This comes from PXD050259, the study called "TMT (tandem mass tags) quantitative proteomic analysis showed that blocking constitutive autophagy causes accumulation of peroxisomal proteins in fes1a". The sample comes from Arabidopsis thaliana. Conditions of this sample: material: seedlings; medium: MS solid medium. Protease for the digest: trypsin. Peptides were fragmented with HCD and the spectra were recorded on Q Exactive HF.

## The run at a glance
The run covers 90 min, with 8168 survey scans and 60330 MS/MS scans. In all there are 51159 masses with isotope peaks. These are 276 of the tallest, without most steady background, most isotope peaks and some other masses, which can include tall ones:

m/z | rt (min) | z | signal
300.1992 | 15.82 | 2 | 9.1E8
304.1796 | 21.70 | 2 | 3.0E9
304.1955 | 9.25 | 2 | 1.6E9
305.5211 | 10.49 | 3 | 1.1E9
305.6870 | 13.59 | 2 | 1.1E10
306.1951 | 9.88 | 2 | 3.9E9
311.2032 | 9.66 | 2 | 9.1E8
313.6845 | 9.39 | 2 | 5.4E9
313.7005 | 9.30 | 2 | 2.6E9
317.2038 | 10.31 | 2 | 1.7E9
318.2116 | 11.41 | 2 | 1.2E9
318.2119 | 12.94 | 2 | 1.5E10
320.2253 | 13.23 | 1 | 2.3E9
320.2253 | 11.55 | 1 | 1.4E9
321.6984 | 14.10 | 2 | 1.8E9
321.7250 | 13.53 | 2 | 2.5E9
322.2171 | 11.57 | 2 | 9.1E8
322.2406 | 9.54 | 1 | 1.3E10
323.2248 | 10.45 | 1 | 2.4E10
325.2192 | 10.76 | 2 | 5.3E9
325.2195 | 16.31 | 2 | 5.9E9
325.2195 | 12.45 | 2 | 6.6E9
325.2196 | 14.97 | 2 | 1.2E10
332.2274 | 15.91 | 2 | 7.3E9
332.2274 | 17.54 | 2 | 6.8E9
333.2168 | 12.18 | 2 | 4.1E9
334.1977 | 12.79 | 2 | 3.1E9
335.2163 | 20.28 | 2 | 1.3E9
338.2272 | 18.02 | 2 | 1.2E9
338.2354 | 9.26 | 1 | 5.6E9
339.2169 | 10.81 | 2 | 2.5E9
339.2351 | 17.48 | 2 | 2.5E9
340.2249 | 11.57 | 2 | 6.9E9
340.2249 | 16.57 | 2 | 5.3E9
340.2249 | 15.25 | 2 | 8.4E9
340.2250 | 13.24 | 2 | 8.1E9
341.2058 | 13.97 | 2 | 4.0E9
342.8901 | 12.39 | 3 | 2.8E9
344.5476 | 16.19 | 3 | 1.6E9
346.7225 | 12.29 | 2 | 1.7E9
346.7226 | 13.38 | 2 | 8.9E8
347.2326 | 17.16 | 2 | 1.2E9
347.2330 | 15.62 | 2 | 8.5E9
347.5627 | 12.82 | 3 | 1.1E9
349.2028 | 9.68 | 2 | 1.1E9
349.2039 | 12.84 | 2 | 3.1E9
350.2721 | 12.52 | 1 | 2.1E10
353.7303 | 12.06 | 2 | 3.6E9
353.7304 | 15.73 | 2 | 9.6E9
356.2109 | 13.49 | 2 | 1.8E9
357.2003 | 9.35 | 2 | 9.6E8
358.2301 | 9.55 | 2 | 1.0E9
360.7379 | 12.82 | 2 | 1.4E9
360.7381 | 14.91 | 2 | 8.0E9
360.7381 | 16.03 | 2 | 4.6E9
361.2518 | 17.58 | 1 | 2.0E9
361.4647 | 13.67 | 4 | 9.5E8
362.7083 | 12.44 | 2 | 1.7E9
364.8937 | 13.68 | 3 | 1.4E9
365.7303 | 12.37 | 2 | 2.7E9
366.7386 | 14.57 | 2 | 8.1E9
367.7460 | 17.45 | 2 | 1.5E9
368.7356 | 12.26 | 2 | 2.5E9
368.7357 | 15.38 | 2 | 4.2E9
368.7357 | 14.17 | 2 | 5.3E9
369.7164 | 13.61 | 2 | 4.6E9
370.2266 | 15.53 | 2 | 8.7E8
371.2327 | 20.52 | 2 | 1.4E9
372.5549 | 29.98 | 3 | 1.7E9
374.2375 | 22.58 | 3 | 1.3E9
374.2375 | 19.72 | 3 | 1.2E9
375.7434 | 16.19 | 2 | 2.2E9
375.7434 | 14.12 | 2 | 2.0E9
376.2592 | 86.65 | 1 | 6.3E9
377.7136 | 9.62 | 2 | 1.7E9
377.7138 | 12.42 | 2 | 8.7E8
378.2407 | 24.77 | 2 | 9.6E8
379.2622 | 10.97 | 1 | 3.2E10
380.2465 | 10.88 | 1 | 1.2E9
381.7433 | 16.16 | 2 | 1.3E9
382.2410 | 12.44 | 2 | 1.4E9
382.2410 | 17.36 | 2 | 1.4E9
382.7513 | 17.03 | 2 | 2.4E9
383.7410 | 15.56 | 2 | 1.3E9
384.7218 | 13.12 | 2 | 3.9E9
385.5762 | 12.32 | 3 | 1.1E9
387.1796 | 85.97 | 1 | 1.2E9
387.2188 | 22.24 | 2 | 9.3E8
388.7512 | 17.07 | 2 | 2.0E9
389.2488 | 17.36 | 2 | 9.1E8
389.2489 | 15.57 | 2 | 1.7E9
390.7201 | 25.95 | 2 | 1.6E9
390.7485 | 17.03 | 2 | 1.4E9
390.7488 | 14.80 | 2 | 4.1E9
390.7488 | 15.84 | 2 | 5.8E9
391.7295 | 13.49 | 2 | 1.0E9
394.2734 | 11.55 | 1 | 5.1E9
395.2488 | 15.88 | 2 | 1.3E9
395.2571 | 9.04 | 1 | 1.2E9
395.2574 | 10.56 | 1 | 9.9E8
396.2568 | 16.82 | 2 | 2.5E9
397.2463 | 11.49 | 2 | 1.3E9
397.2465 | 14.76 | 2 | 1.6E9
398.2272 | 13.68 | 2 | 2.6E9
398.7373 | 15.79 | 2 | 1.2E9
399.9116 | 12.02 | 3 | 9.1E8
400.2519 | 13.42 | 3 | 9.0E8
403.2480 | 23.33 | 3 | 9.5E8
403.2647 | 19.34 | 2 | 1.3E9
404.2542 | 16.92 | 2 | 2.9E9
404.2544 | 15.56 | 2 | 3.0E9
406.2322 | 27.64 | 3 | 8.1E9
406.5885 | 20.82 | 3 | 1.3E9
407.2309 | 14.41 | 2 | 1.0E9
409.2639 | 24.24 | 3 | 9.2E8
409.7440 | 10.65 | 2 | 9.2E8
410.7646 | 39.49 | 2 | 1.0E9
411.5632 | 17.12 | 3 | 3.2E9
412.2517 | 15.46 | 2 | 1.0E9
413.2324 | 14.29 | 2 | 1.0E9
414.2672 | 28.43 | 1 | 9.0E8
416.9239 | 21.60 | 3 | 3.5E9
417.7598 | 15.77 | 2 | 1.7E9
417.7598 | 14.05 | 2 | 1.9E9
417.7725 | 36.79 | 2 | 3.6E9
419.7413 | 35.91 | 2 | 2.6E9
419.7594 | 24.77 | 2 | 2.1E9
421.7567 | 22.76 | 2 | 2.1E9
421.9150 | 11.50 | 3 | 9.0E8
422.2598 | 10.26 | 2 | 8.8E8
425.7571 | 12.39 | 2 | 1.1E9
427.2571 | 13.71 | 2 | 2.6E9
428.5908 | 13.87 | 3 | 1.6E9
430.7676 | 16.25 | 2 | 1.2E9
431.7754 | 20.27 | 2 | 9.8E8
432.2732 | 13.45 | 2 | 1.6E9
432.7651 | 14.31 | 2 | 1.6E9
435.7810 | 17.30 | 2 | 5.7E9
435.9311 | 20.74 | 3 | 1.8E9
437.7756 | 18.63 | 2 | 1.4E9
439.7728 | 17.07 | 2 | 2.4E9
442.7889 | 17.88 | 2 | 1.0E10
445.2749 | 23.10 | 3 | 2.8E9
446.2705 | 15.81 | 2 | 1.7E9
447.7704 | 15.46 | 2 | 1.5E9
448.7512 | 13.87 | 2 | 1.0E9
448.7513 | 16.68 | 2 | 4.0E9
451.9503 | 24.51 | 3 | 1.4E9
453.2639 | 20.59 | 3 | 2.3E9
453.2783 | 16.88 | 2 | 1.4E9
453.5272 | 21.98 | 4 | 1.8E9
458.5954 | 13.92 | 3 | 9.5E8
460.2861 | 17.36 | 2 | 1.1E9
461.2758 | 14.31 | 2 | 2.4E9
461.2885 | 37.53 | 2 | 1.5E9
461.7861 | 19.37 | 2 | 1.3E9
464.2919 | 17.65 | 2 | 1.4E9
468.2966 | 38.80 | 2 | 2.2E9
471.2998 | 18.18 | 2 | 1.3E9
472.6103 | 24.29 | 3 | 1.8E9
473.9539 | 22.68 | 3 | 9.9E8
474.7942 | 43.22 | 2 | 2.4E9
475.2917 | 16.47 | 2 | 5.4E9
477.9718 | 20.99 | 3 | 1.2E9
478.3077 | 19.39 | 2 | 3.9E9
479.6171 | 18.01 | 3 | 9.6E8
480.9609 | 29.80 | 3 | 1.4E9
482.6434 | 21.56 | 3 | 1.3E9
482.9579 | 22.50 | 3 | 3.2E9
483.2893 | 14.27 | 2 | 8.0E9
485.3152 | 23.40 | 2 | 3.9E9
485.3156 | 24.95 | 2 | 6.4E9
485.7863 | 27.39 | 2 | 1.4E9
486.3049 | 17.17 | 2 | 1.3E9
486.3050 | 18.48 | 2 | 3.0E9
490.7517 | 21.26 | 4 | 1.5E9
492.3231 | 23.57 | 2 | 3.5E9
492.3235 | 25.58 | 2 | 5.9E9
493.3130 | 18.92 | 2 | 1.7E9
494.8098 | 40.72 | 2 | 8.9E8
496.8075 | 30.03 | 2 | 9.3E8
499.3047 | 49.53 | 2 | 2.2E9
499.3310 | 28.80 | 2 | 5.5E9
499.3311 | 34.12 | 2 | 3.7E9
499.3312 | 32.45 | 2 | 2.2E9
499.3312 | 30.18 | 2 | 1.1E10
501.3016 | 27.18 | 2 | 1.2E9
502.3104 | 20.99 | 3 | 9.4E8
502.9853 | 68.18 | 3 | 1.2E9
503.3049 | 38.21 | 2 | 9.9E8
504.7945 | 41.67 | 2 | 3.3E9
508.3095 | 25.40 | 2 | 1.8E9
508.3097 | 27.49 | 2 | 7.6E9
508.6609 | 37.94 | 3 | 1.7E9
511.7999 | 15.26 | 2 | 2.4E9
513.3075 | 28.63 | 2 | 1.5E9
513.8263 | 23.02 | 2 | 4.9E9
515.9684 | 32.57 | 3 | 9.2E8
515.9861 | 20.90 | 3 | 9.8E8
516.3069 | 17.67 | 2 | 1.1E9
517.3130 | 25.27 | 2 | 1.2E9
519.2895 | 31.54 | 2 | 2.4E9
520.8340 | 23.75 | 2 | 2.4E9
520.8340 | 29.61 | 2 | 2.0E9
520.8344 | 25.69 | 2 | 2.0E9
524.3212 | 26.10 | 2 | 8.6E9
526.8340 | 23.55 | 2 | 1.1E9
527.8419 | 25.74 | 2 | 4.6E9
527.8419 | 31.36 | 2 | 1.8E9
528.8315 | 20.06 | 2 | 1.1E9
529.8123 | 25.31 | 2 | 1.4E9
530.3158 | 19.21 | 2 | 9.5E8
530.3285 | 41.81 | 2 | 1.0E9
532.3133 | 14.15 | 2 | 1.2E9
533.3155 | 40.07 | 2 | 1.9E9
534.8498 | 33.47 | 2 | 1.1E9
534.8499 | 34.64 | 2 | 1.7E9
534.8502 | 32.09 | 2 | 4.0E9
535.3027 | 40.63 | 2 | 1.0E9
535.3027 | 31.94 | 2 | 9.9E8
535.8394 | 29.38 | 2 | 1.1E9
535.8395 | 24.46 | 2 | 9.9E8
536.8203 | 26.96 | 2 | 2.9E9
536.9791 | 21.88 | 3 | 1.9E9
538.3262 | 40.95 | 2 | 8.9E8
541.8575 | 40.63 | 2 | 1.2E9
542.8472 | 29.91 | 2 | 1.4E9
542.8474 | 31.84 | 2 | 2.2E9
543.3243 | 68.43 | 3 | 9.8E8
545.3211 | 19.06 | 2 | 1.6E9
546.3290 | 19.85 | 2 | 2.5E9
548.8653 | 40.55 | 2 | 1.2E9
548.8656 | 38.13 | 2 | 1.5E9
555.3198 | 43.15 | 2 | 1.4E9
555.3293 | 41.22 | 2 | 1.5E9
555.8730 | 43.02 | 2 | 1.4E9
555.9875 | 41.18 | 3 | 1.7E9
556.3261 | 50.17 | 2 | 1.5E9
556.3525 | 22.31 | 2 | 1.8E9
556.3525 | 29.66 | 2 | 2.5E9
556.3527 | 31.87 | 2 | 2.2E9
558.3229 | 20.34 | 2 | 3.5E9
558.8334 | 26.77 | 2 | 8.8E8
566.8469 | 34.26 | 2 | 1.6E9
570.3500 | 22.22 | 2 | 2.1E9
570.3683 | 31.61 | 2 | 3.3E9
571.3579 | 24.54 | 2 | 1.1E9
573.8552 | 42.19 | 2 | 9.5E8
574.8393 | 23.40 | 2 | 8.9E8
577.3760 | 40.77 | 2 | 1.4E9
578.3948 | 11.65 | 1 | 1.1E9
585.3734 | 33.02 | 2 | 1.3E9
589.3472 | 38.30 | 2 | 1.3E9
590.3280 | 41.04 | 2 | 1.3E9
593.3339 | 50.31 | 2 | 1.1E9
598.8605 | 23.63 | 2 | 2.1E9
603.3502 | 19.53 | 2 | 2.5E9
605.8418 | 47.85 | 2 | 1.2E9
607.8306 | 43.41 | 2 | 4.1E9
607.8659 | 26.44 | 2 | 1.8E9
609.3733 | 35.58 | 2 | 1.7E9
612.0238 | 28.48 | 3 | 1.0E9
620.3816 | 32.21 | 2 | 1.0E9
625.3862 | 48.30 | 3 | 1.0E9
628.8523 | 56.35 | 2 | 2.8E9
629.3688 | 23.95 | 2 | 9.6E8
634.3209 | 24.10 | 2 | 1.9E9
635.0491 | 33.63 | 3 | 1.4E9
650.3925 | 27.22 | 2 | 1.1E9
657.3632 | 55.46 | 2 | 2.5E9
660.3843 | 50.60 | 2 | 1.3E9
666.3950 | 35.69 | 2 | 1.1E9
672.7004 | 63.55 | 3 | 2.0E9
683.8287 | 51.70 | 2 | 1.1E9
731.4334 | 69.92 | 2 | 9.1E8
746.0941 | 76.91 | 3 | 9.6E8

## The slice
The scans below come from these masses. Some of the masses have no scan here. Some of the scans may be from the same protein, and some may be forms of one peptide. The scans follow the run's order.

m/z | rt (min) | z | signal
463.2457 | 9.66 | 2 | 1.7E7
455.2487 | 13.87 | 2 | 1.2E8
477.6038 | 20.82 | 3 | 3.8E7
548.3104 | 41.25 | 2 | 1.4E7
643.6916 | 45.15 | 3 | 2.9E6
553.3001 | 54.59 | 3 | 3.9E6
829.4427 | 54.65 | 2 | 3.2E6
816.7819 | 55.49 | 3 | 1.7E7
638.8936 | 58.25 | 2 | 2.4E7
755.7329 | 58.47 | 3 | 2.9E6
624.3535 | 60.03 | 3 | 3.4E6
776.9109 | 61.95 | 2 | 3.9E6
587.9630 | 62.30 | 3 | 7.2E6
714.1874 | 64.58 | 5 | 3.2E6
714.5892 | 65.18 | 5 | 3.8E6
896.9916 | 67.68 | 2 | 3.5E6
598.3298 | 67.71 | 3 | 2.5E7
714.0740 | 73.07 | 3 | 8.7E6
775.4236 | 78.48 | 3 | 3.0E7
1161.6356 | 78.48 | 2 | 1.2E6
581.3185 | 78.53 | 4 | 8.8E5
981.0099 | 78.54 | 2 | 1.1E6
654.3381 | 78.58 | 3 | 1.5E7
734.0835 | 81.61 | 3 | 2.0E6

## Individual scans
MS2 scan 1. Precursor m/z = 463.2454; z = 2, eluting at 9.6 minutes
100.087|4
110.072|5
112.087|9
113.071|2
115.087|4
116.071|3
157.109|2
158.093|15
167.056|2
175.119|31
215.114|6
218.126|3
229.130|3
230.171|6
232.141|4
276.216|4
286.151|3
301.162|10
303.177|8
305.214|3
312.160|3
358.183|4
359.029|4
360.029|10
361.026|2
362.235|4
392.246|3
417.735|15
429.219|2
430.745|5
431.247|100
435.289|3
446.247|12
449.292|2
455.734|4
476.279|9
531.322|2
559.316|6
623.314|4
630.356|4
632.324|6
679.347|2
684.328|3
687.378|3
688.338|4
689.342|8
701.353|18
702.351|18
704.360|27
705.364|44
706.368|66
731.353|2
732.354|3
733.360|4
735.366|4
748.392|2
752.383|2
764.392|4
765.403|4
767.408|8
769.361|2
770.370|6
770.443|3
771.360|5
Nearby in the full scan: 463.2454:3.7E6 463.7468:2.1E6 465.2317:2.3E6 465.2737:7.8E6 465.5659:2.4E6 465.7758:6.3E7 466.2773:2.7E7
Candidate: (tmtpro)-GGGM(ox)AGR
P(correct): 99%
Source protein: Protein argonaute 1 (AGO1, O04379)
Fragment annotation: 175.119 y1, 232.141 y2, 303.177 y3, 362.235 b1, 476.279 b3, 623.314 b4, 157.109 y1-18, 158.093 y1-17, 215.114 y2-17, 286.151 y3-17, 559.316 b4-64, 630.356 b5-64, 687.378 b6-64, 733.360 b6-18, 431.247 prec-64(2+), 112.087 imm. R-17, 305.214 whole tag

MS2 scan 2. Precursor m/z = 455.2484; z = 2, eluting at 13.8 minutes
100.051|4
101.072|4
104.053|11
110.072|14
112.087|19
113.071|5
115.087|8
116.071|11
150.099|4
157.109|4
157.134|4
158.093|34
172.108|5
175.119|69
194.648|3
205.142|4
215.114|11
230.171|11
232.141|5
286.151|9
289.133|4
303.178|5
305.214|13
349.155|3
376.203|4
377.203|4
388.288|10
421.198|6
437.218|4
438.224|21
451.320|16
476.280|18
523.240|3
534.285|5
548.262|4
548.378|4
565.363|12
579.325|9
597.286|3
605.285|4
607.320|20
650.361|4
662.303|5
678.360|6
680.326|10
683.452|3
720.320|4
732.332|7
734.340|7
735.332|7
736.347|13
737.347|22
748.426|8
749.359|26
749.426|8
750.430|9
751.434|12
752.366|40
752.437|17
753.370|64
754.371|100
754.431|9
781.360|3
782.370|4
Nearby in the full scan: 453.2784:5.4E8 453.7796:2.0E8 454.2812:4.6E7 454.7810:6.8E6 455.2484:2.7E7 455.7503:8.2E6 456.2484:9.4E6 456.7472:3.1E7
Compared with scan 1, this peptide measures about 15.99 Da lighter. Recurring here: that scan's b3, y1, y2 and y3. Moved by the same mass: that scan's b4 to 607.320.
Candidate: (tmtpro)-GGGMAGR
P(correct): 99%
Source protein: Protein argonaute 1 (AGO1, O04379)
Fragment annotation: 175.119 y1, 232.141 y2, 303.178 y3, 548.262 y6, 476.280 b3, 607.320 b4, 678.360 b5, 157.109 y1-18, 158.093 y1-17, 215.114 y2-17, 286.151 y3-17, 579.325 a4, 650.361 a5, 104.053 imm. M, 112.087 imm. R-17, 305.214 whole tag

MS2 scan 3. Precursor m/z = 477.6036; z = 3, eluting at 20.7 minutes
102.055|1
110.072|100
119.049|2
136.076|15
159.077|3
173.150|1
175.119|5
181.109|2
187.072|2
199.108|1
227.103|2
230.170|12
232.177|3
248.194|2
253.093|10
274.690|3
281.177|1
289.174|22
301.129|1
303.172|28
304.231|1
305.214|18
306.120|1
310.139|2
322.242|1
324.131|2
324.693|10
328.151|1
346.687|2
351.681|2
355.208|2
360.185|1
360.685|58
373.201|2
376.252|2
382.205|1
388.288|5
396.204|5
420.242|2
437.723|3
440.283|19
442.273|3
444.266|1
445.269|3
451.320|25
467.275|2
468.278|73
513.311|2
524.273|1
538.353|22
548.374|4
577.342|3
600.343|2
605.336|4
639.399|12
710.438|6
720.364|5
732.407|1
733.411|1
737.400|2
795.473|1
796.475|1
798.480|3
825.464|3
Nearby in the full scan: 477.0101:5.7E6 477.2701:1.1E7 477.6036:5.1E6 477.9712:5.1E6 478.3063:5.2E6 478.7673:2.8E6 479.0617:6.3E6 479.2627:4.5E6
Candidate: (tmtpro)-YHDATSK(tmtpro) via the M+1 peak
P(correct): 99%
Source protein: Protein argonaute 1 (AGO1, O04379)
Fragment annotation: 451.320 y1, 538.353 y2, 639.399 y3, 710.438 y4, 825.464 y5, 468.278 b1, 605.336 b2, 303.172 b2(2+), 720.364 b3, 360.685 b3(2+), 396.204 b4(2+), 351.681 b3-18(2+), 437.723 b5-18(2+), 440.283 a1, 577.342 a2, 159.077 DA-28 internal, 187.072 DA internal, 253.093 HD internal, 324.131 HDA internal, 110.072 imm. H, 136.076 imm. Y, 305.214 whole tag

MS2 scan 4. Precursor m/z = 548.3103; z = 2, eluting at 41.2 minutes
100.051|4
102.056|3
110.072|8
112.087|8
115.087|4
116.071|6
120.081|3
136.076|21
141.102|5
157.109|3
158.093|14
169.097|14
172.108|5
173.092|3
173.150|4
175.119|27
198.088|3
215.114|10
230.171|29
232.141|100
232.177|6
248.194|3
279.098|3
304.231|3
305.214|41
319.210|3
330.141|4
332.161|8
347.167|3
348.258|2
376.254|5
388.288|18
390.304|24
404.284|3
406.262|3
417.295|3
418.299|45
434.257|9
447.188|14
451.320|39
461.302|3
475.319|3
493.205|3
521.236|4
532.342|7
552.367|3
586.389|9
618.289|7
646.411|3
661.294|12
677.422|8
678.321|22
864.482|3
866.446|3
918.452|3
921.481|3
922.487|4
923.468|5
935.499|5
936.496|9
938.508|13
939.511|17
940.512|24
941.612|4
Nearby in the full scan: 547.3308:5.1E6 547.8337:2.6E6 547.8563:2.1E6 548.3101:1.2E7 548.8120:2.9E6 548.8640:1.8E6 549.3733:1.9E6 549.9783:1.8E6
Candidate: (tmtpro)-LPAYDGR
P(correct): 99%
Source protein: Protein argonaute 1 (AGO1, O04379) (or a close relative)
Fragment annotation: 175.119 y1, 232.141 y2, 347.167 y3, 678.321 y6, 418.299 b1, 586.389 b3, 864.482 b5, 157.109 y1-18, 158.093 y1-17, 215.114 y2-17, 330.141 y3-17, 493.205 y4-17, 661.294 y6-17, 390.304 a1, 141.102 PA-28 internal, 169.097 PA internal, 279.098 YD internal, 332.161 PAY internal, 447.188 PAYD internal, 112.087 imm. R-17, 136.076 imm. Y, 305.214 whole tag

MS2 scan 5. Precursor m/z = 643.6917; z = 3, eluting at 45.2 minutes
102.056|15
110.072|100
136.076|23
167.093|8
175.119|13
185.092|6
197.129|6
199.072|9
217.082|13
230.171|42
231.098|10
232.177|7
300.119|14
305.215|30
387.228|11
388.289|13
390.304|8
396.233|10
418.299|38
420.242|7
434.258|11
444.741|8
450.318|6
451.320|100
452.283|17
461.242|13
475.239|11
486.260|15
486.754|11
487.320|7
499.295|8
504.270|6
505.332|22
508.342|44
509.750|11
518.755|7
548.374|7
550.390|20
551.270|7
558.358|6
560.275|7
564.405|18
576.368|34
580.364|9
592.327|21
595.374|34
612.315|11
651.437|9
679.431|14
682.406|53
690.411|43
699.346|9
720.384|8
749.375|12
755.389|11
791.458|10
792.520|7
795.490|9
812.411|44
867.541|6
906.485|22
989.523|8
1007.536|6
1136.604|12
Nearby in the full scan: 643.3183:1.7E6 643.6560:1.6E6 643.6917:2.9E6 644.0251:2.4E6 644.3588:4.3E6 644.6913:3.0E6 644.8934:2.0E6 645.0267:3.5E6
Candidate: (tmtpro)-EASYGHSTLDIK(tmtpro)
P(correct): 99%
Source protein: Bifunctional purple acid phosphatase 26 (PAP26, Q949Y3)
Fragment annotation: 451.320 y1, 564.405 y2, 679.431 y3, 792.520 y4, 434.258 b1, 592.327 b3, 755.389 b4, 812.411 b5, 475.239 b6(2+), 518.755 b7(2+), 509.750 b7-18(2+), 560.275 b8-18(2+), 102.056 imm. E, 110.072 imm. H, 136.076 imm. Y, 305.215 whole tag
Likely co-fragmented peptide: (tmtpro)-ISANTDTEISSGK(tmtpro) [z=3] - 505.332 b2, 508.342 y2, 576.368 b3, 595.374 y3, 682.406 y4, 690.411 b4, 791.458 b5, 795.490 y5, 906.485 b6, 1007.536 b7

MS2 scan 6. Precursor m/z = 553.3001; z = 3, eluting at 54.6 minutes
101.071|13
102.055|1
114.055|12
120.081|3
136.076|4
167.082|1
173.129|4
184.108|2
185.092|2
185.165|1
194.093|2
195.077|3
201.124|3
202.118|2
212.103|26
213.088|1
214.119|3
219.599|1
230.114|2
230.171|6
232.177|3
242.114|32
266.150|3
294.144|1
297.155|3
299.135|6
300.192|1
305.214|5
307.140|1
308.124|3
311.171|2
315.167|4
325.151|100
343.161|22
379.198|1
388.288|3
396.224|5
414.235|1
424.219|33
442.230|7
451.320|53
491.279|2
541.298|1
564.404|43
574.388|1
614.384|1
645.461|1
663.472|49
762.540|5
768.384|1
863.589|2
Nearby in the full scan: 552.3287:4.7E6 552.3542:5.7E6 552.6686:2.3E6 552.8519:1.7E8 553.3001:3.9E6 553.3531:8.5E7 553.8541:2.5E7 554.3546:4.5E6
Candidate: (tmtpro)-GEYNEFYK(tmtpro)
P(correct): 90%
Source protein: Heat shock protein 90-5, chloroplastic (HSP90-5, Q9SIF2)
Fragment annotation: 451.320 y1, 614.384 y2, 491.279 b2, 768.384 b4, 102.055 imm. E, 120.081 imm. F, 136.076 imm. Y, 305.214 whole tag

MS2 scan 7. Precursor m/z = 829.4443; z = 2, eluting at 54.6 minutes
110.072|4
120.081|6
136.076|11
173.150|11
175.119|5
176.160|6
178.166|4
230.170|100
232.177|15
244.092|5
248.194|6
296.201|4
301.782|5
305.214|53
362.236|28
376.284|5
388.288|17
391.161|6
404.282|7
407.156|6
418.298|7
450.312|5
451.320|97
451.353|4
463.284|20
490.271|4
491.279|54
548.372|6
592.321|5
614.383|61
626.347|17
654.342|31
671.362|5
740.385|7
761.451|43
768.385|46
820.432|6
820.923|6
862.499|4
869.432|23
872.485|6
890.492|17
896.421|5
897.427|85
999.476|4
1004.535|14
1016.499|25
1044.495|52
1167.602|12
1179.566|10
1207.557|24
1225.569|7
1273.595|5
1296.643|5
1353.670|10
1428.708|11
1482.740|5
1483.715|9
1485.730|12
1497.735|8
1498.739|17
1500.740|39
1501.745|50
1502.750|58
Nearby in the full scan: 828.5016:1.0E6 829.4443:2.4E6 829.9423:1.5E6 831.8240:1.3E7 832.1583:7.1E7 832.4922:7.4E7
The same neutral mass as scan 6, in a different charge state and at about the same time. Shared peaks include that scan's b2, b4, y1 and y2.
Candidate: (tmtpro)-GEYNEFYK(tmtpro)
P(correct): 99%
Source protein: Heat shock protein 90-5, chloroplastic (HSP90-5, Q9SIF2)
Fragment annotation: 451.320 y1, 614.383 y2, 761.451 y3, 890.492 y4, 1004.535 y5, 1167.602 y6, 1296.643 y7, 362.236 b1, 491.279 b2, 654.342 b3, 768.385 b4, 897.427 b5, 1044.495 b6, 1207.557 b7, 872.485 y4-18, 463.284 a2, 626.347 a3, 740.385 a4, 869.432 a5, 1016.499 a6, 1179.566 a7, 820.432 prec-18(2+), 820.923 prec-17(2+), 244.092 NE internal, 391.161 NEF internal, 407.156 EYN internal, 120.081 imm. F, 136.076 imm. Y, 305.214 whole tag

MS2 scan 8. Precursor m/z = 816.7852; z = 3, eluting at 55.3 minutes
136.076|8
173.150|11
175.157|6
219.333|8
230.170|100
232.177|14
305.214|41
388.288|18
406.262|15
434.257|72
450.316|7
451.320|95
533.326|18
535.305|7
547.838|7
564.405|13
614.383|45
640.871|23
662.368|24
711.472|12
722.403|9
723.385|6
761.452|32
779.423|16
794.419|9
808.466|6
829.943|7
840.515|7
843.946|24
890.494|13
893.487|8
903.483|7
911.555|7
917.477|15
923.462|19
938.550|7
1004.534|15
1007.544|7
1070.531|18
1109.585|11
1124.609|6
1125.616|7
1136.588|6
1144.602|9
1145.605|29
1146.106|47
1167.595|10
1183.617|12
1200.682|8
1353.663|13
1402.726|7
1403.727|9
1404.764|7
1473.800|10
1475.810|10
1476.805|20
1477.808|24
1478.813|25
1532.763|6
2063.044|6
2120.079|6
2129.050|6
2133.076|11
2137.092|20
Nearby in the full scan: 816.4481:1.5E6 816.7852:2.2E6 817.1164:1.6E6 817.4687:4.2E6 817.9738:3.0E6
Candidate: (tmtpro)-EVEK(tmtpro)GEYNEFYK(tmtpro) via the M+1 peak
P(correct): 99%
Source protein: Heat shock protein 90-5, chloroplastic (HSP90-5, Q9SIF2)
Fragment annotation: 451.320 y1, 614.383 y2, 761.452 y3, 890.494 y4, 1004.534 y5, 1167.595 y6, 1353.663 y8, 893.487 y9(2+), 1007.544 y11(2+), 434.257 b1, 533.326 b2, 662.368 b3, 547.838 b4(2+), 640.871 b6(2+), 722.403 b7(2+), 779.423 b8(2+), 843.946 b9(2+), 917.477 b10(2+), 406.262 a1, 136.076 imm. Y, 305.214 whole tag

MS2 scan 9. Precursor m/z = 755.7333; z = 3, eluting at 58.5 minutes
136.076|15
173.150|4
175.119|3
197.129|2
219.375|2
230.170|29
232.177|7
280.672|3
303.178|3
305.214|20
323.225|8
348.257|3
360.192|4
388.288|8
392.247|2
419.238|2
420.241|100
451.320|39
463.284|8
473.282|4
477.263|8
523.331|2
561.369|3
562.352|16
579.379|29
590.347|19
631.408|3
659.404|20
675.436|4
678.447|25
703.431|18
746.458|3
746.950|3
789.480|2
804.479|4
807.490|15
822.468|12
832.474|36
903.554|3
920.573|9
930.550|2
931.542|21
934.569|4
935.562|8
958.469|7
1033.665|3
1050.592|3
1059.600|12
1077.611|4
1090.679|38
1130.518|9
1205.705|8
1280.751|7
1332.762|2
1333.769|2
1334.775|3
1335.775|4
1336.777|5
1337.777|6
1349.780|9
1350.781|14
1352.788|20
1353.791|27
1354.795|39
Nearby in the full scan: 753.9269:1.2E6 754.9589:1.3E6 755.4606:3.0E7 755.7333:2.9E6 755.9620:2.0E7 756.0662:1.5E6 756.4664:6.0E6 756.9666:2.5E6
Candidate: (tmtpro)-SAPVYITVGDGGNQEGLAGR
P(correct): 90%
Source protein: Bifunctional purple acid phosphatase 26 (PAP26, Q949Y3)
Fragment annotation: 175.119 y1, 303.178 y3, 473.282 y5, 958.469 y10, 1130.518 y12, 392.247 b1, 463.284 b2, 659.404 b4, 822.468 b5, 631.408 a4, 136.076 imm. Y, 305.214 whole tag

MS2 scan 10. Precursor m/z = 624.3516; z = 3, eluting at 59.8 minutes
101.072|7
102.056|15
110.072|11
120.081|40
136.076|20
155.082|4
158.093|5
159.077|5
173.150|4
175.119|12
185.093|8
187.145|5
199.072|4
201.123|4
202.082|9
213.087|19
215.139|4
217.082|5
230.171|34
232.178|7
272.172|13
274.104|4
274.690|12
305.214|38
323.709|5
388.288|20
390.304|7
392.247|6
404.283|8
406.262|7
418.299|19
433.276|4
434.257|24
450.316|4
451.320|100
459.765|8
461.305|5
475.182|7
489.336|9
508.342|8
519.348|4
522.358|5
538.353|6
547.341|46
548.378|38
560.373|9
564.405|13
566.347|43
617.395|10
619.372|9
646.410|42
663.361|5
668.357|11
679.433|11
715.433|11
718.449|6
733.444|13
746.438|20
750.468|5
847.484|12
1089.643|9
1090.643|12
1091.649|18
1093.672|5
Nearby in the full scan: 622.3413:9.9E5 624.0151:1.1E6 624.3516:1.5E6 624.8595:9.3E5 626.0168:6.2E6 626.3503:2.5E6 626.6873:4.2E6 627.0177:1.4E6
Candidate: (tmtpro)-ELVSNASDALDK(tmtpro) via the M+1 peak
P(correct): 99%
Source protein: Heat shock protein 90-5, chloroplastic (HSP90-5, Q9SIF2)
Fragment annotation: 451.320 y1, 566.347 y2, 679.433 y3, 750.468 y4, 434.257 b1, 547.341 b2, 646.410 b3, 733.444 b4, 847.484 b5, 715.433 b4-18, 406.262 a1, 519.348 a2, 274.104 ASD internal, 102.056 imm. E, 305.214 whole tag

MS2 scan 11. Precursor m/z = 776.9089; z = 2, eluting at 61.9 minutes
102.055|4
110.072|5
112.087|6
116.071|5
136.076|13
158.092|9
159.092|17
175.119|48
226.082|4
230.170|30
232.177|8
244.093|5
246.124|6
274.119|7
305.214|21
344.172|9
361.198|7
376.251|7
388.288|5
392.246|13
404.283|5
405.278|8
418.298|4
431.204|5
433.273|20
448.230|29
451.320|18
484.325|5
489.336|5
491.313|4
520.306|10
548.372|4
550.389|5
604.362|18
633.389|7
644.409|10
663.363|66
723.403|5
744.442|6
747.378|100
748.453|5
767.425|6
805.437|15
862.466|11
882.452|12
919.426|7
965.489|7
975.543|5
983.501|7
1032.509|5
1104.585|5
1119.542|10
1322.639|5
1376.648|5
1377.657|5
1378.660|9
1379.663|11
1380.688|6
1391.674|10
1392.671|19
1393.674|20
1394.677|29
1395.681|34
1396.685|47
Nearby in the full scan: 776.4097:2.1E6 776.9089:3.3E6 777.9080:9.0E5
Candidate: (tmtpro)-QSLGDGLESWR via the M+1 peak
P(correct): 99%
Source protein: Protein argonaute 1 (AGO1, O04379)
Fragment annotation: 175.119 y1, 361.198 y2, 448.230 y3, 747.378 y6, 919.426 y8, 1032.509 y9, 1119.542 y10, 433.273 b1, 520.306 b2, 633.389 b3, 805.437 b5, 862.466 b6, 975.543 b7, 1104.585 b8, 158.092 y1-17, 344.172 y2-17, 431.204 y3-17, 405.278 a1, 102.055 imm. E, 112.087 imm. R-17, 159.092 imm. W, 305.214 whole tag

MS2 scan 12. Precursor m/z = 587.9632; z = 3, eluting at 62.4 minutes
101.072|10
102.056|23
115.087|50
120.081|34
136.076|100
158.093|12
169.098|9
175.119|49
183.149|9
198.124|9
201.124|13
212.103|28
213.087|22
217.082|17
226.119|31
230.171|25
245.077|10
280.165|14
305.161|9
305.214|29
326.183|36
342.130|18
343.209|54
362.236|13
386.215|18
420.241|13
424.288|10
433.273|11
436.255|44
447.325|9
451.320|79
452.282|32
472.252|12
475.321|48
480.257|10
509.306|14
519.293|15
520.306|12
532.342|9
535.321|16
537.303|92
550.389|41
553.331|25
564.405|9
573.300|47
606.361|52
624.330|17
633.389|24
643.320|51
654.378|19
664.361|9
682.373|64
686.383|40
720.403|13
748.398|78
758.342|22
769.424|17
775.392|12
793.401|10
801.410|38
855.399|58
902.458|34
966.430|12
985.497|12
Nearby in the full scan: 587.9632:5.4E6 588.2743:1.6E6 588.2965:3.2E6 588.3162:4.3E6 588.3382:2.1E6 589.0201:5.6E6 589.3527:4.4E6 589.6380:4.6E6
Candidate: (tmtpro)-FTEPQPDYSAFR
P(correct): 99%
Source protein: Bifunctional purple acid phosphatase 26 (PAP26, Q949Y3)
Fragment annotation: 175.119 y1, 480.257 y4, 643.320 y5, 758.342 y6, 855.399 y7, 452.282 b1, 553.331 b2, 682.373 b3, 158.093 y1-17, 305.161 y2-17, 966.430 y8-17, 535.321 b2-18, 664.361 b3-18, 424.288 a1, 654.378 a3, 101.072 imm. Q, 102.056 imm. E, 120.081 imm. F, 136.076 imm. Y, 305.214 whole tag

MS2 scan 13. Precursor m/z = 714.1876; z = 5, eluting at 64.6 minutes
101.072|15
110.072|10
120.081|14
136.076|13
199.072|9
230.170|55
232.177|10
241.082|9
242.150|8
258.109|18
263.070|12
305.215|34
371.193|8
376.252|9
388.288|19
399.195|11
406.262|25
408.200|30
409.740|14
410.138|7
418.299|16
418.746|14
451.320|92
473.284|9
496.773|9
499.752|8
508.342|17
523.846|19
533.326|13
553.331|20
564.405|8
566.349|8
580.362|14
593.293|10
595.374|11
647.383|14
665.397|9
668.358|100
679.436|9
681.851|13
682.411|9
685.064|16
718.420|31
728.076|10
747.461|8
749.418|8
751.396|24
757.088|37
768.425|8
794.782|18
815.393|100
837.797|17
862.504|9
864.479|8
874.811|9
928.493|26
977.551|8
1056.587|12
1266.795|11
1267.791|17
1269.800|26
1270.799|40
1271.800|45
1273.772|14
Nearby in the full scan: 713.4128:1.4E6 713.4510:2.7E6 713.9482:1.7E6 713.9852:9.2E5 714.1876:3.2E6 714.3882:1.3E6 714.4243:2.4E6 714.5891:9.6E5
Candidate: (tmtpro)-TFDM(ox)IQEISESENK(tmtpro)EDYK(tmtpro)K(tmtpro)
P(correct): 99%
Source protein: Heat shock protein 90-5, chloroplastic (HSP90-5, Q9SIF2)
Fragment annotation: 451.320 y1, 523.846 y3(2+), 685.064 y9(3+), 728.076 y10(3+), 757.088 y11(3+), 794.782 y12(3+), 837.797 y13(3+), 406.262 b1, 553.331 b2, 668.358 b3, 815.393 b4, 751.396 b4-64, 864.479 b5-64, 242.150 IQ internal, 258.109 QE internal, 263.070 DM(ox) internal, 371.193 IQE internal, 410.138 FDM(ox) internal, 101.072 imm. Q, 120.081 imm. F, 136.076 imm. Y, 305.215 whole tag

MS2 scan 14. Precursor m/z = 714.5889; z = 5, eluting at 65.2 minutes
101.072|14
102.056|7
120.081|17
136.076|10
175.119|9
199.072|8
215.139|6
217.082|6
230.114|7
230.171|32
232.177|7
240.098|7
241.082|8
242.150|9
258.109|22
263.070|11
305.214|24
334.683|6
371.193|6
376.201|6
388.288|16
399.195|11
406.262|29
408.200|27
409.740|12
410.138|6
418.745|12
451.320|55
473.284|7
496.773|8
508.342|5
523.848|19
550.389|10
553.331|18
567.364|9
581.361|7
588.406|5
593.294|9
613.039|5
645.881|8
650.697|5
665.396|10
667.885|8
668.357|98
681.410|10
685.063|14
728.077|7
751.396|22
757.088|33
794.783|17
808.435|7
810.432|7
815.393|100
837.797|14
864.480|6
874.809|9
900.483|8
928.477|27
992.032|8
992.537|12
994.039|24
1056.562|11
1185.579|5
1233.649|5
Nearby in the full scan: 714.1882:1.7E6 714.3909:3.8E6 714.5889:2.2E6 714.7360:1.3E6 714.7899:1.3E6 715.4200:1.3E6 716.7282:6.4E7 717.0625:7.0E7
Candidate: (tmtpro)-TFDM(ox)IQEISESENK(tmtpro)EDYK(tmtpro)K(tmtpro) via the M+2 peak
P(correct): 95%
Source protein: Heat shock protein 90-5, chloroplastic (HSP90-5, Q9SIF2)
Fragment annotation: 451.320 y1, 523.848 y3(2+), 581.361 y4(2+), 645.881 y5(2+), 613.039 y7(3+), 685.063 y9(3+), 728.077 y10(3+), 757.088 y11(3+), 794.783 y12(3+), 837.797 y13(3+), 406.262 b1, 553.331 b2, 668.357 b3, 815.393 b4, 928.477 b5, 1185.579 b7, 751.396 b4-64, 864.480 b5-64, 992.537 b6-64, 900.483 a5, 199.072 SE-18 internal, 217.082 SE internal, 230.114 QE-28 internal, 240.098 QE-18 internal, 242.150 IQ internal, 258.109 QE internal, 263.070 DM(ox) internal, 371.193 IQE internal, 410.138 FDM(ox) internal, 101.072 imm. Q, 102.056 imm. E, 120.081 imm. F, 136.076 imm. Y, 305.214 whole tag

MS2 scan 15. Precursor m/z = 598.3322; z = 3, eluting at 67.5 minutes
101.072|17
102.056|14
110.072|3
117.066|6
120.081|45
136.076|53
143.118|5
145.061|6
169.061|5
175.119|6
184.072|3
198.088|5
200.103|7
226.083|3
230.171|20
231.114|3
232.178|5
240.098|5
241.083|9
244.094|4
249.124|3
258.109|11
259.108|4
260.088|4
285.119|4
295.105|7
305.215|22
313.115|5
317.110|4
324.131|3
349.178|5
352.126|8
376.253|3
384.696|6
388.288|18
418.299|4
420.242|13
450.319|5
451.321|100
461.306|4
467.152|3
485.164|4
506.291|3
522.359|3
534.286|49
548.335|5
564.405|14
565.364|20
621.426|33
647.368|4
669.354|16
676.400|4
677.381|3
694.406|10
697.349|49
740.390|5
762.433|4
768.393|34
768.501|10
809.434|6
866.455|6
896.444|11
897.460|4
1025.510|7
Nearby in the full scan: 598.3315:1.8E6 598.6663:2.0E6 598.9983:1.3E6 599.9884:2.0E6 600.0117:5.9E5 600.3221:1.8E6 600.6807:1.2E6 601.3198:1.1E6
Candidate: (tmtpro)-DNYAQEFGIK(tmtpro)
P(correct): 99%
Source protein: Protein argonaute 1 (AGO1, O04379)
Fragment annotation: 451.321 y1, 564.405 y2, 621.426 y3, 768.501 y4, 420.242 b1, 534.286 b2, 697.349 b3, 768.393 b4, 896.444 b5, 506.291 a2, 669.354 a3, 740.390 a4, 200.103 AQ internal, 240.098 QE-18 internal, 258.109 QE internal, 101.072 imm. Q, 102.056 imm. E, 120.081 imm. F, 136.076 imm. Y, 305.215 whole tag

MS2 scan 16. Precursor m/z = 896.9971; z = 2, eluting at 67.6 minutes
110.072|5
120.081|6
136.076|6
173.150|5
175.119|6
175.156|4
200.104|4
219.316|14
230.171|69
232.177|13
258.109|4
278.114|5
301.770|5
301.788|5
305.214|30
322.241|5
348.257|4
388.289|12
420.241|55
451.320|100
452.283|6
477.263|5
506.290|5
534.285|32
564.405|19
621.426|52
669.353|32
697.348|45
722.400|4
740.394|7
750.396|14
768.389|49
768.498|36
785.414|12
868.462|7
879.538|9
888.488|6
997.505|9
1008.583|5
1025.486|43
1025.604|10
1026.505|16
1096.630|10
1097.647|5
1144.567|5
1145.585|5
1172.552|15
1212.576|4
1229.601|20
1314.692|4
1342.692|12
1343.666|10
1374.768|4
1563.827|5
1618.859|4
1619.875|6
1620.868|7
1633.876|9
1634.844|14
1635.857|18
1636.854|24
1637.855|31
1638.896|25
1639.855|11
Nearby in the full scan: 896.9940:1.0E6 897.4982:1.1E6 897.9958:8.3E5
The same neutral mass as scan 15, in a different charge state and at about the same time. Shared peaks include that scan's b1, b2, b3, b4, y1, y2, y3 and y4.
Candidate: (tmtpro)-DNYAQEFGIK(tmtpro)
P(correct): 90%
Source protein: Protein argonaute 1 (AGO1, O04379)
Fragment annotation: 451.320 y1, 564.405 y2, 621.426 y3, 768.498 y4, 1025.604 y6, 1096.630 y7, 420.241 b1, 534.285 b2, 697.348 b3, 768.389 b4, 1025.486 b6, 1172.552 b7, 506.290 a2, 669.353 a3, 740.394 a4, 1144.567 a7, 200.104 AQ internal, 258.109 QE internal, 278.114 NY internal, 120.081 imm. F, 136.076 imm. Y, 305.214 whole tag

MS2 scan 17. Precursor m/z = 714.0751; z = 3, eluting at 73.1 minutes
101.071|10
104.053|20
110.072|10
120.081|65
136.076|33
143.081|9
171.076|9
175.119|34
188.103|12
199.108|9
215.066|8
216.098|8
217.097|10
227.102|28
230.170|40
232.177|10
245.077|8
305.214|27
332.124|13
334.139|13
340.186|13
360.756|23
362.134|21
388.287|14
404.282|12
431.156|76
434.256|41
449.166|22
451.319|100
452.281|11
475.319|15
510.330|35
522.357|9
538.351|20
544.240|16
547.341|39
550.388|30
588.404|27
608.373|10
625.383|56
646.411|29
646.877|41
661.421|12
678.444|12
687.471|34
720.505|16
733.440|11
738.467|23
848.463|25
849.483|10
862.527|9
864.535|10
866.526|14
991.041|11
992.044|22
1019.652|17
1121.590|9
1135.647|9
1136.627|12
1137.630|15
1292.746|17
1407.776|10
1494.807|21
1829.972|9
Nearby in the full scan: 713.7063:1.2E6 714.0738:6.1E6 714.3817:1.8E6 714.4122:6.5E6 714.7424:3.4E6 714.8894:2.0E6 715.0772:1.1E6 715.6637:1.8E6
Candidate: (tmtpro)-ELVSN(deam)ASDALDK(tmtpro)LR
P(correct): 99%
Source protein: Heat shock protein 90-5, chloroplastic (HSP90-5, Q9SIF2)
Fragment annotation: 175.119 y1, 720.505 y3, 360.756 y3(2+), 1019.652 y6, 510.330 y6(2+), 1292.746 y9, 646.877 y9(2+), 1407.776 y10, 1494.807 y11, 434.256 b1, 547.341 b2, 646.411 b3, 733.440 b4, 848.463 b5, 661.421 LDK(tmtpro) internal, 305.214 whole tag

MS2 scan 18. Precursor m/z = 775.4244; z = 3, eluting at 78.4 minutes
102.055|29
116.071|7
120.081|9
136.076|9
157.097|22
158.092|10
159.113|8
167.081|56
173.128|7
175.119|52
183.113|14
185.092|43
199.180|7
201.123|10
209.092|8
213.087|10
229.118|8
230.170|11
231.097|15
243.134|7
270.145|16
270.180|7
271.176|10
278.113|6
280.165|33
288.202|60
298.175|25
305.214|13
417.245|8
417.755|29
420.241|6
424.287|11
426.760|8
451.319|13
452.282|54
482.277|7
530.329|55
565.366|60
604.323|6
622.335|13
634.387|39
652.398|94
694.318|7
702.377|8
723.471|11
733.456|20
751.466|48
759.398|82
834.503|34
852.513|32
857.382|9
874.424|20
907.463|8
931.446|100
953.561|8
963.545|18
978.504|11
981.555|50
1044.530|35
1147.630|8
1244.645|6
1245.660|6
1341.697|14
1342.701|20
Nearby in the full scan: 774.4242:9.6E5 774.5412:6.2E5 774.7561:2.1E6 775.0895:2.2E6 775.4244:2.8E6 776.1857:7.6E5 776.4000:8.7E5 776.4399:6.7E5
Candidate: (tmtpro)-FLSVTEPSLLGDGGDLEIR via the M+2 peak
P(correct): 99%
Source protein: Heat shock protein 90-5, chloroplastic (HSP90-5, Q9SIF2)
Fragment annotation: 175.119 y1, 288.202 y2, 417.245 y3, 530.329 y4, 702.377 y6, 759.398 y7, 874.424 y8, 931.446 y9, 1044.530 y10, 1244.645 y12, 1341.697 y13, 452.282 b1, 565.366 b2, 652.398 b3, 751.466 b4, 852.513 b5, 981.555 b6, 158.092 y1-17, 271.176 y2-17, 634.387 b3-18, 733.456 b4-18, 834.503 b5-18, 963.545 b6-18, 1147.630 b8-18, 424.287 a1, 723.471 a4, 953.561 a6, 157.097 PS-28 internal, 167.081 PS-18 internal, 173.128 LS-28 internal, 183.113 LS-18 internal, 185.092 PS internal, 201.123 LS internal, 213.087 TE-18 internal, 229.118 DL internal, 231.097 TE internal, 243.134 LE internal, 280.165 PSL-18 internal, 298.175 PSL internal, 102.055 imm. E, 120.081 imm. F, 305.214 whole tag, 1342.701 y13 M+1

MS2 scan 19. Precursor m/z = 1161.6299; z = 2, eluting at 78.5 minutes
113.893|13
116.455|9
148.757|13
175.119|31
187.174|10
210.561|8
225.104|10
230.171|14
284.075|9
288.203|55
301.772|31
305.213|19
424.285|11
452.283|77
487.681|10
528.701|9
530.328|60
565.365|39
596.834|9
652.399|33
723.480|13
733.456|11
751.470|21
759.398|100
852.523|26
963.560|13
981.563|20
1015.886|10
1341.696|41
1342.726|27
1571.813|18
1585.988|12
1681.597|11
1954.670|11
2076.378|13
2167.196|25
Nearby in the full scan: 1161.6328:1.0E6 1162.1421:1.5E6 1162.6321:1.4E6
Candidate: (tmtpro)-FLSVTEPSLLGDGGDLEIR
P(correct): 99%
Source protein: Heat shock protein 90-5, chloroplastic (HSP90-5, Q9SIF2)
Fragment annotation: 175.119 y1, 288.203 y2, 530.328 y4, 759.398 y7, 1341.696 y13, 452.283 b1, 565.365 b2, 652.399 b3, 751.470 b4, 852.523 b5, 981.563 b6, 733.456 b4-18, 424.285 a1, 305.213 whole tag

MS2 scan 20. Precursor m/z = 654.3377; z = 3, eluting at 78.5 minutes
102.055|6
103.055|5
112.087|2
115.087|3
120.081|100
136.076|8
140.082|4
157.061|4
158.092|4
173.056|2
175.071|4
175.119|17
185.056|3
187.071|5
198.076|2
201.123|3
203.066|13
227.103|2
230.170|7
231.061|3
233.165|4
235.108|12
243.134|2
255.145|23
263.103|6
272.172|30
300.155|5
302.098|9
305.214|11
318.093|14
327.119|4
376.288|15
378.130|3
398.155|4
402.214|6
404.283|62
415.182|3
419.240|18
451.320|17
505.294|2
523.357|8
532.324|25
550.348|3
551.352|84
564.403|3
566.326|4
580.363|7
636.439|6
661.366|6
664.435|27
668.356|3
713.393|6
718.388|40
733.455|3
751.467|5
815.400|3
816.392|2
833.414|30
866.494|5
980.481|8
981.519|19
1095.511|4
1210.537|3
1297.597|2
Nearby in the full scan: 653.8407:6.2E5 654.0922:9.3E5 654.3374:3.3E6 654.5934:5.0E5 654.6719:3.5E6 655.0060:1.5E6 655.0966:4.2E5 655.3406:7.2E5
Candidate: (tmtpro)-VFISDDFDGELFPR
P(correct): 99%
Source protein: Heat shock protein 90-5, chloroplastic (HSP90-5, Q9SIF2) (or a close relative)
Fragment annotation: 175.119 y1, 272.172 y2, 419.240 y3, 532.324 y4, 661.366 y5, 718.388 y6, 833.414 y7, 980.481 y8, 1095.511 y9, 1210.537 y10, 404.283 b1, 551.352 b2, 664.435 b3, 751.467 b4, 866.494 b5, 981.519 b6, 158.092 y1-17, 255.145 y2-17, 402.214 y3-17, 815.400 y7-18, 816.392 y7-17, 733.455 b4-18, 376.288 a1, 523.357 a2, 636.439 a3, 173.056 DG internal, 175.071 SD-28 internal, 185.056 SD-18 internal, 187.071 GE internal, 201.123 IS internal, 203.066 SD internal, 231.061 DD internal, 235.108 DF-28 internal, 243.134 EL internal, 263.103 DF internal, 300.155 GEL internal, 302.098 DGE internal, 318.093 SDD internal, 378.130 DDF internal, 415.182 DGEL internal, 102.055 imm. E, 112.087 imm. R-17, 120.081 imm. F, 305.214 whole tag

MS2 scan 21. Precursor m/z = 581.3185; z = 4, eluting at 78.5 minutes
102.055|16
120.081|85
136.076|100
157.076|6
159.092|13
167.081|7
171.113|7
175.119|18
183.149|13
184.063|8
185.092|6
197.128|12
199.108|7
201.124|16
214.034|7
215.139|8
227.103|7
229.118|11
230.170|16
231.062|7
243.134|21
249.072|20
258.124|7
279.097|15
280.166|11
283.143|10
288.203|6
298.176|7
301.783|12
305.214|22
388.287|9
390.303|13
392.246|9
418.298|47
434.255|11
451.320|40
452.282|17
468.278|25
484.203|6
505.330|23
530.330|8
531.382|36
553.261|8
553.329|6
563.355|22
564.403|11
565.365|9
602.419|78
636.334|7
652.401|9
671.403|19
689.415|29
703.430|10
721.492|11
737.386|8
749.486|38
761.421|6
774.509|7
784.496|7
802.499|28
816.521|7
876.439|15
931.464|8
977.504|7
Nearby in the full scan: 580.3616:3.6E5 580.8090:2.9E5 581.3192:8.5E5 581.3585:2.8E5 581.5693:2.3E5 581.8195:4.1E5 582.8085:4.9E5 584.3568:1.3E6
The same neutral mass as scan 19, in a different charge state and at about the same time. Shared peaks include that scan's b1, b2, b3, y1, y2 and y4.
Candidate: (tmtpro)-FLSVTEPSLLGDGGDLEIR
P(correct): 90%
Source protein: Heat shock protein 90-5, chloroplastic (HSP90-5, Q9SIF2)
Fragment annotation: 175.119 y1, 288.203 y2, 530.330 y4, 452.282 b1, 565.365 b2, 652.401 b3, 102.055 imm. E, 120.081 imm. F, 305.214 whole tag

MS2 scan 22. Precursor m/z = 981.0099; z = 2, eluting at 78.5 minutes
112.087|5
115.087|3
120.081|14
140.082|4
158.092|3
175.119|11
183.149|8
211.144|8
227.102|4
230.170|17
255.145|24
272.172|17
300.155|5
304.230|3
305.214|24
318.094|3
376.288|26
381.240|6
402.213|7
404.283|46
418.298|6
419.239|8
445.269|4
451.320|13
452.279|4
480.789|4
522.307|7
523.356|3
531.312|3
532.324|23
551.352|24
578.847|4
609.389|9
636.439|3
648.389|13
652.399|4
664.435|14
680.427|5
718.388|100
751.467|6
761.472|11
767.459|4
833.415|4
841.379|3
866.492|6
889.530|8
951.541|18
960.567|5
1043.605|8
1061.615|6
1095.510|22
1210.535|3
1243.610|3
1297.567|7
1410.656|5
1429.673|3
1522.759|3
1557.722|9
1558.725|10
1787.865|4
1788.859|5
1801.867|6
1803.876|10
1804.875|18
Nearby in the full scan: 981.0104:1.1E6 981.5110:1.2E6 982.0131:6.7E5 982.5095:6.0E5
The same neutral mass as scan 20, in a different charge state and at about the same time. Shared peaks include that scan's y1, y2, y3, y4, y6, y7, y9 and y10.
Candidate: (tmtpro)-VFISDDFDGELFPR
P(correct): 90%
Source protein: Heat shock protein 90-5, chloroplastic (HSP90-5, Q9SIF2) (or a close relative)
Fragment annotation: 175.119 y1, 272.172 y2, 419.239 y3, 532.324 y4, 718.388 y6, 833.415 y7, 1095.510 y9, 1210.535 y10, 1297.567 y11, 1410.656 y12, 1557.722 y13, 404.283 b1, 551.352 b2, 664.435 b3, 751.467 b4, 866.492 b5, 1243.610 b8, 1429.673 b10, 158.092 y1-17, 255.145 y2-17, 402.213 y3-17, 376.288 a1, 523.356 a2, 636.439 a3, 300.155 GEL internal, 318.094 SDD internal, 112.087 imm. R-17, 120.081 imm. F, 305.214 whole tag, 1558.725 y13 M+1

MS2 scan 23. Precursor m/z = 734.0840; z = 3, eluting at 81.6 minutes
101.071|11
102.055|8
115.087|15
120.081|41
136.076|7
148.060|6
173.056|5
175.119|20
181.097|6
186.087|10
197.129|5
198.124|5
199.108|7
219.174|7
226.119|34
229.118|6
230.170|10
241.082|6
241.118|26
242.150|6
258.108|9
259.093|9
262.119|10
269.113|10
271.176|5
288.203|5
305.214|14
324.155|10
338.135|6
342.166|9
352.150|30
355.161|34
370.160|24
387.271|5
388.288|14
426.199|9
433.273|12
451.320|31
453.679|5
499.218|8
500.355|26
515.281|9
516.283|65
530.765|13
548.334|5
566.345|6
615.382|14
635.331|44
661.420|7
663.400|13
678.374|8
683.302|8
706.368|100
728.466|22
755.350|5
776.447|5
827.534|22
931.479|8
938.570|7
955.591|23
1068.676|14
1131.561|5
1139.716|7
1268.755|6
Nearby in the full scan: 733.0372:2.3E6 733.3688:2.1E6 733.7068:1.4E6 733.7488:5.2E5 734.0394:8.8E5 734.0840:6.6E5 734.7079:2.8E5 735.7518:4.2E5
Candidate: (tmtpro)-QSDAPQEALQVLDIVLR via the M+1 peak
P(correct): 99%
Source protein: Protein argonaute 1 (AGO1, O04379)
Fragment annotation: 175.119 y1, 288.203 y2, 387.271 y3, 500.355 y4, 615.382 y5, 728.466 y6, 827.534 y7, 955.591 y8, 1068.676 y9, 1139.716 y10, 1268.755 y11, 433.273 b1, 635.331 b3, 706.368 b4, 931.479 b6, 1131.561 b8, 271.176 y2-17, 938.570 y8-17, 678.374 a4, 355.161 PQE internal, 426.199 APQE internal, 101.071 imm. Q, 102.055 imm. E, 305.214 whole tag

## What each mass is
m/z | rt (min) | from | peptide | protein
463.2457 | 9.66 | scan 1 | (tmtpro)-GGGM(ox)AGR | AGO1
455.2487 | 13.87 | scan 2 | (tmtpro)-GGGMAGR | AGO1
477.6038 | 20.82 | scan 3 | (tmtpro)-YHDATSK(tmtpro) via the M+1 peak | AGO1
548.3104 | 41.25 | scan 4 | (tmtpro)-LPAYDGR | AGO1 (or a close relative)
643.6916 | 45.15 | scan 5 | (tmtpro)-EASYGHSTLDIK(tmtpro) | PAP26
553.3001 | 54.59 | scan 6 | (tmtpro)-GEYNEFYK(tmtpro) | HSP90-5
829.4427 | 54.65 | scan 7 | (tmtpro)-GEYNEFYK(tmtpro) | HSP90-5
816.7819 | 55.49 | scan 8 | (tmtpro)-EVEK(tmtpro)GEYNEFYK(tmtpro) via the M+1 peak | HSP90-5
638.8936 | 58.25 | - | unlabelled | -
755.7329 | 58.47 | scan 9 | (tmtpro)-SAPVYITVGDGGNQEGLAGR | PAP26
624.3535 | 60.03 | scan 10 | (tmtpro)-ELVSNASDALDK(tmtpro) via the M+1 peak | HSP90-5
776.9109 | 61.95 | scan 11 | (tmtpro)-QSLGDGLESWR via the M+1 peak | AGO1
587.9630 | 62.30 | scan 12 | (tmtpro)-FTEPQPDYSAFR | PAP26
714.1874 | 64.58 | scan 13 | (tmtpro)-TFDM(ox)IQEISESENK(tmtpro)EDYK(tmtpro)K(tmtpro) | HSP90-5
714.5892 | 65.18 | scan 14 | (tmtpro)-TFDM(ox)IQEISESENK(tmtpro)EDYK(tmtpro)K(tmtpro) via the M+2 peak | HSP90-5
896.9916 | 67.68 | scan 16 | (tmtpro)-DNYAQEFGIK(tmtpro) | AGO1
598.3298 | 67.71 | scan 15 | (tmtpro)-DNYAQEFGIK(tmtpro) | AGO1
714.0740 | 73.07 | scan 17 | (tmtpro)-ELVSN(deam)ASDALDK(tmtpro)LR | HSP90-5
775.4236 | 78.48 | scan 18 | (tmtpro)-FLSVTEPSLLGDGGDLEIR via the M+2 peak | HSP90-5
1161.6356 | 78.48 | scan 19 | (tmtpro)-FLSVTEPSLLGDGGDLEIR | HSP90-5
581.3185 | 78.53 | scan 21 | (tmtpro)-FLSVTEPSLLGDGGDLEIR | HSP90-5
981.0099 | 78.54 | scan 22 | (tmtpro)-VFISDDFDGELFPR | HSP90-5 (or a close relative)
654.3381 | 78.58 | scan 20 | (tmtpro)-VFISDDFDGELFPR | HSP90-5 (or a close relative)
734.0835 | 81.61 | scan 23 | (tmtpro)-QSDAPQEALQVLDIVLR via the M+1 peak | AGO1

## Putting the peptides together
- Scans 1, 2, 3, 4, 11, 15, 16 and 23: 6 peptides of Protein argonaute 1 (AGO1, O04379). These scans cover residues 245-251, 310-326, 349-359, 544-553, 661-667 and 1014-1020 of its 1048 residues. 1 of the peptides could also come from a close relative.
- Scans 5, 9 and 12: 3 peptides of Bifunctional purple acid phosphatase 26 (PAP26, Q949Y3). These scans cover residues 378-421 of its 475 residues.
- Scans 6, 7, 8, 10, 13, 14, 17, 18, 19, 20, 21 and 22: 7 peptides of Heat shock protein 90-5, chloroplastic (HSP90-5, Q9SIF2). These scans cover residues 106-138, 342-353, 408-421 and 461-479 of its 780 residues. 1 of the peptides could also come from a close relative.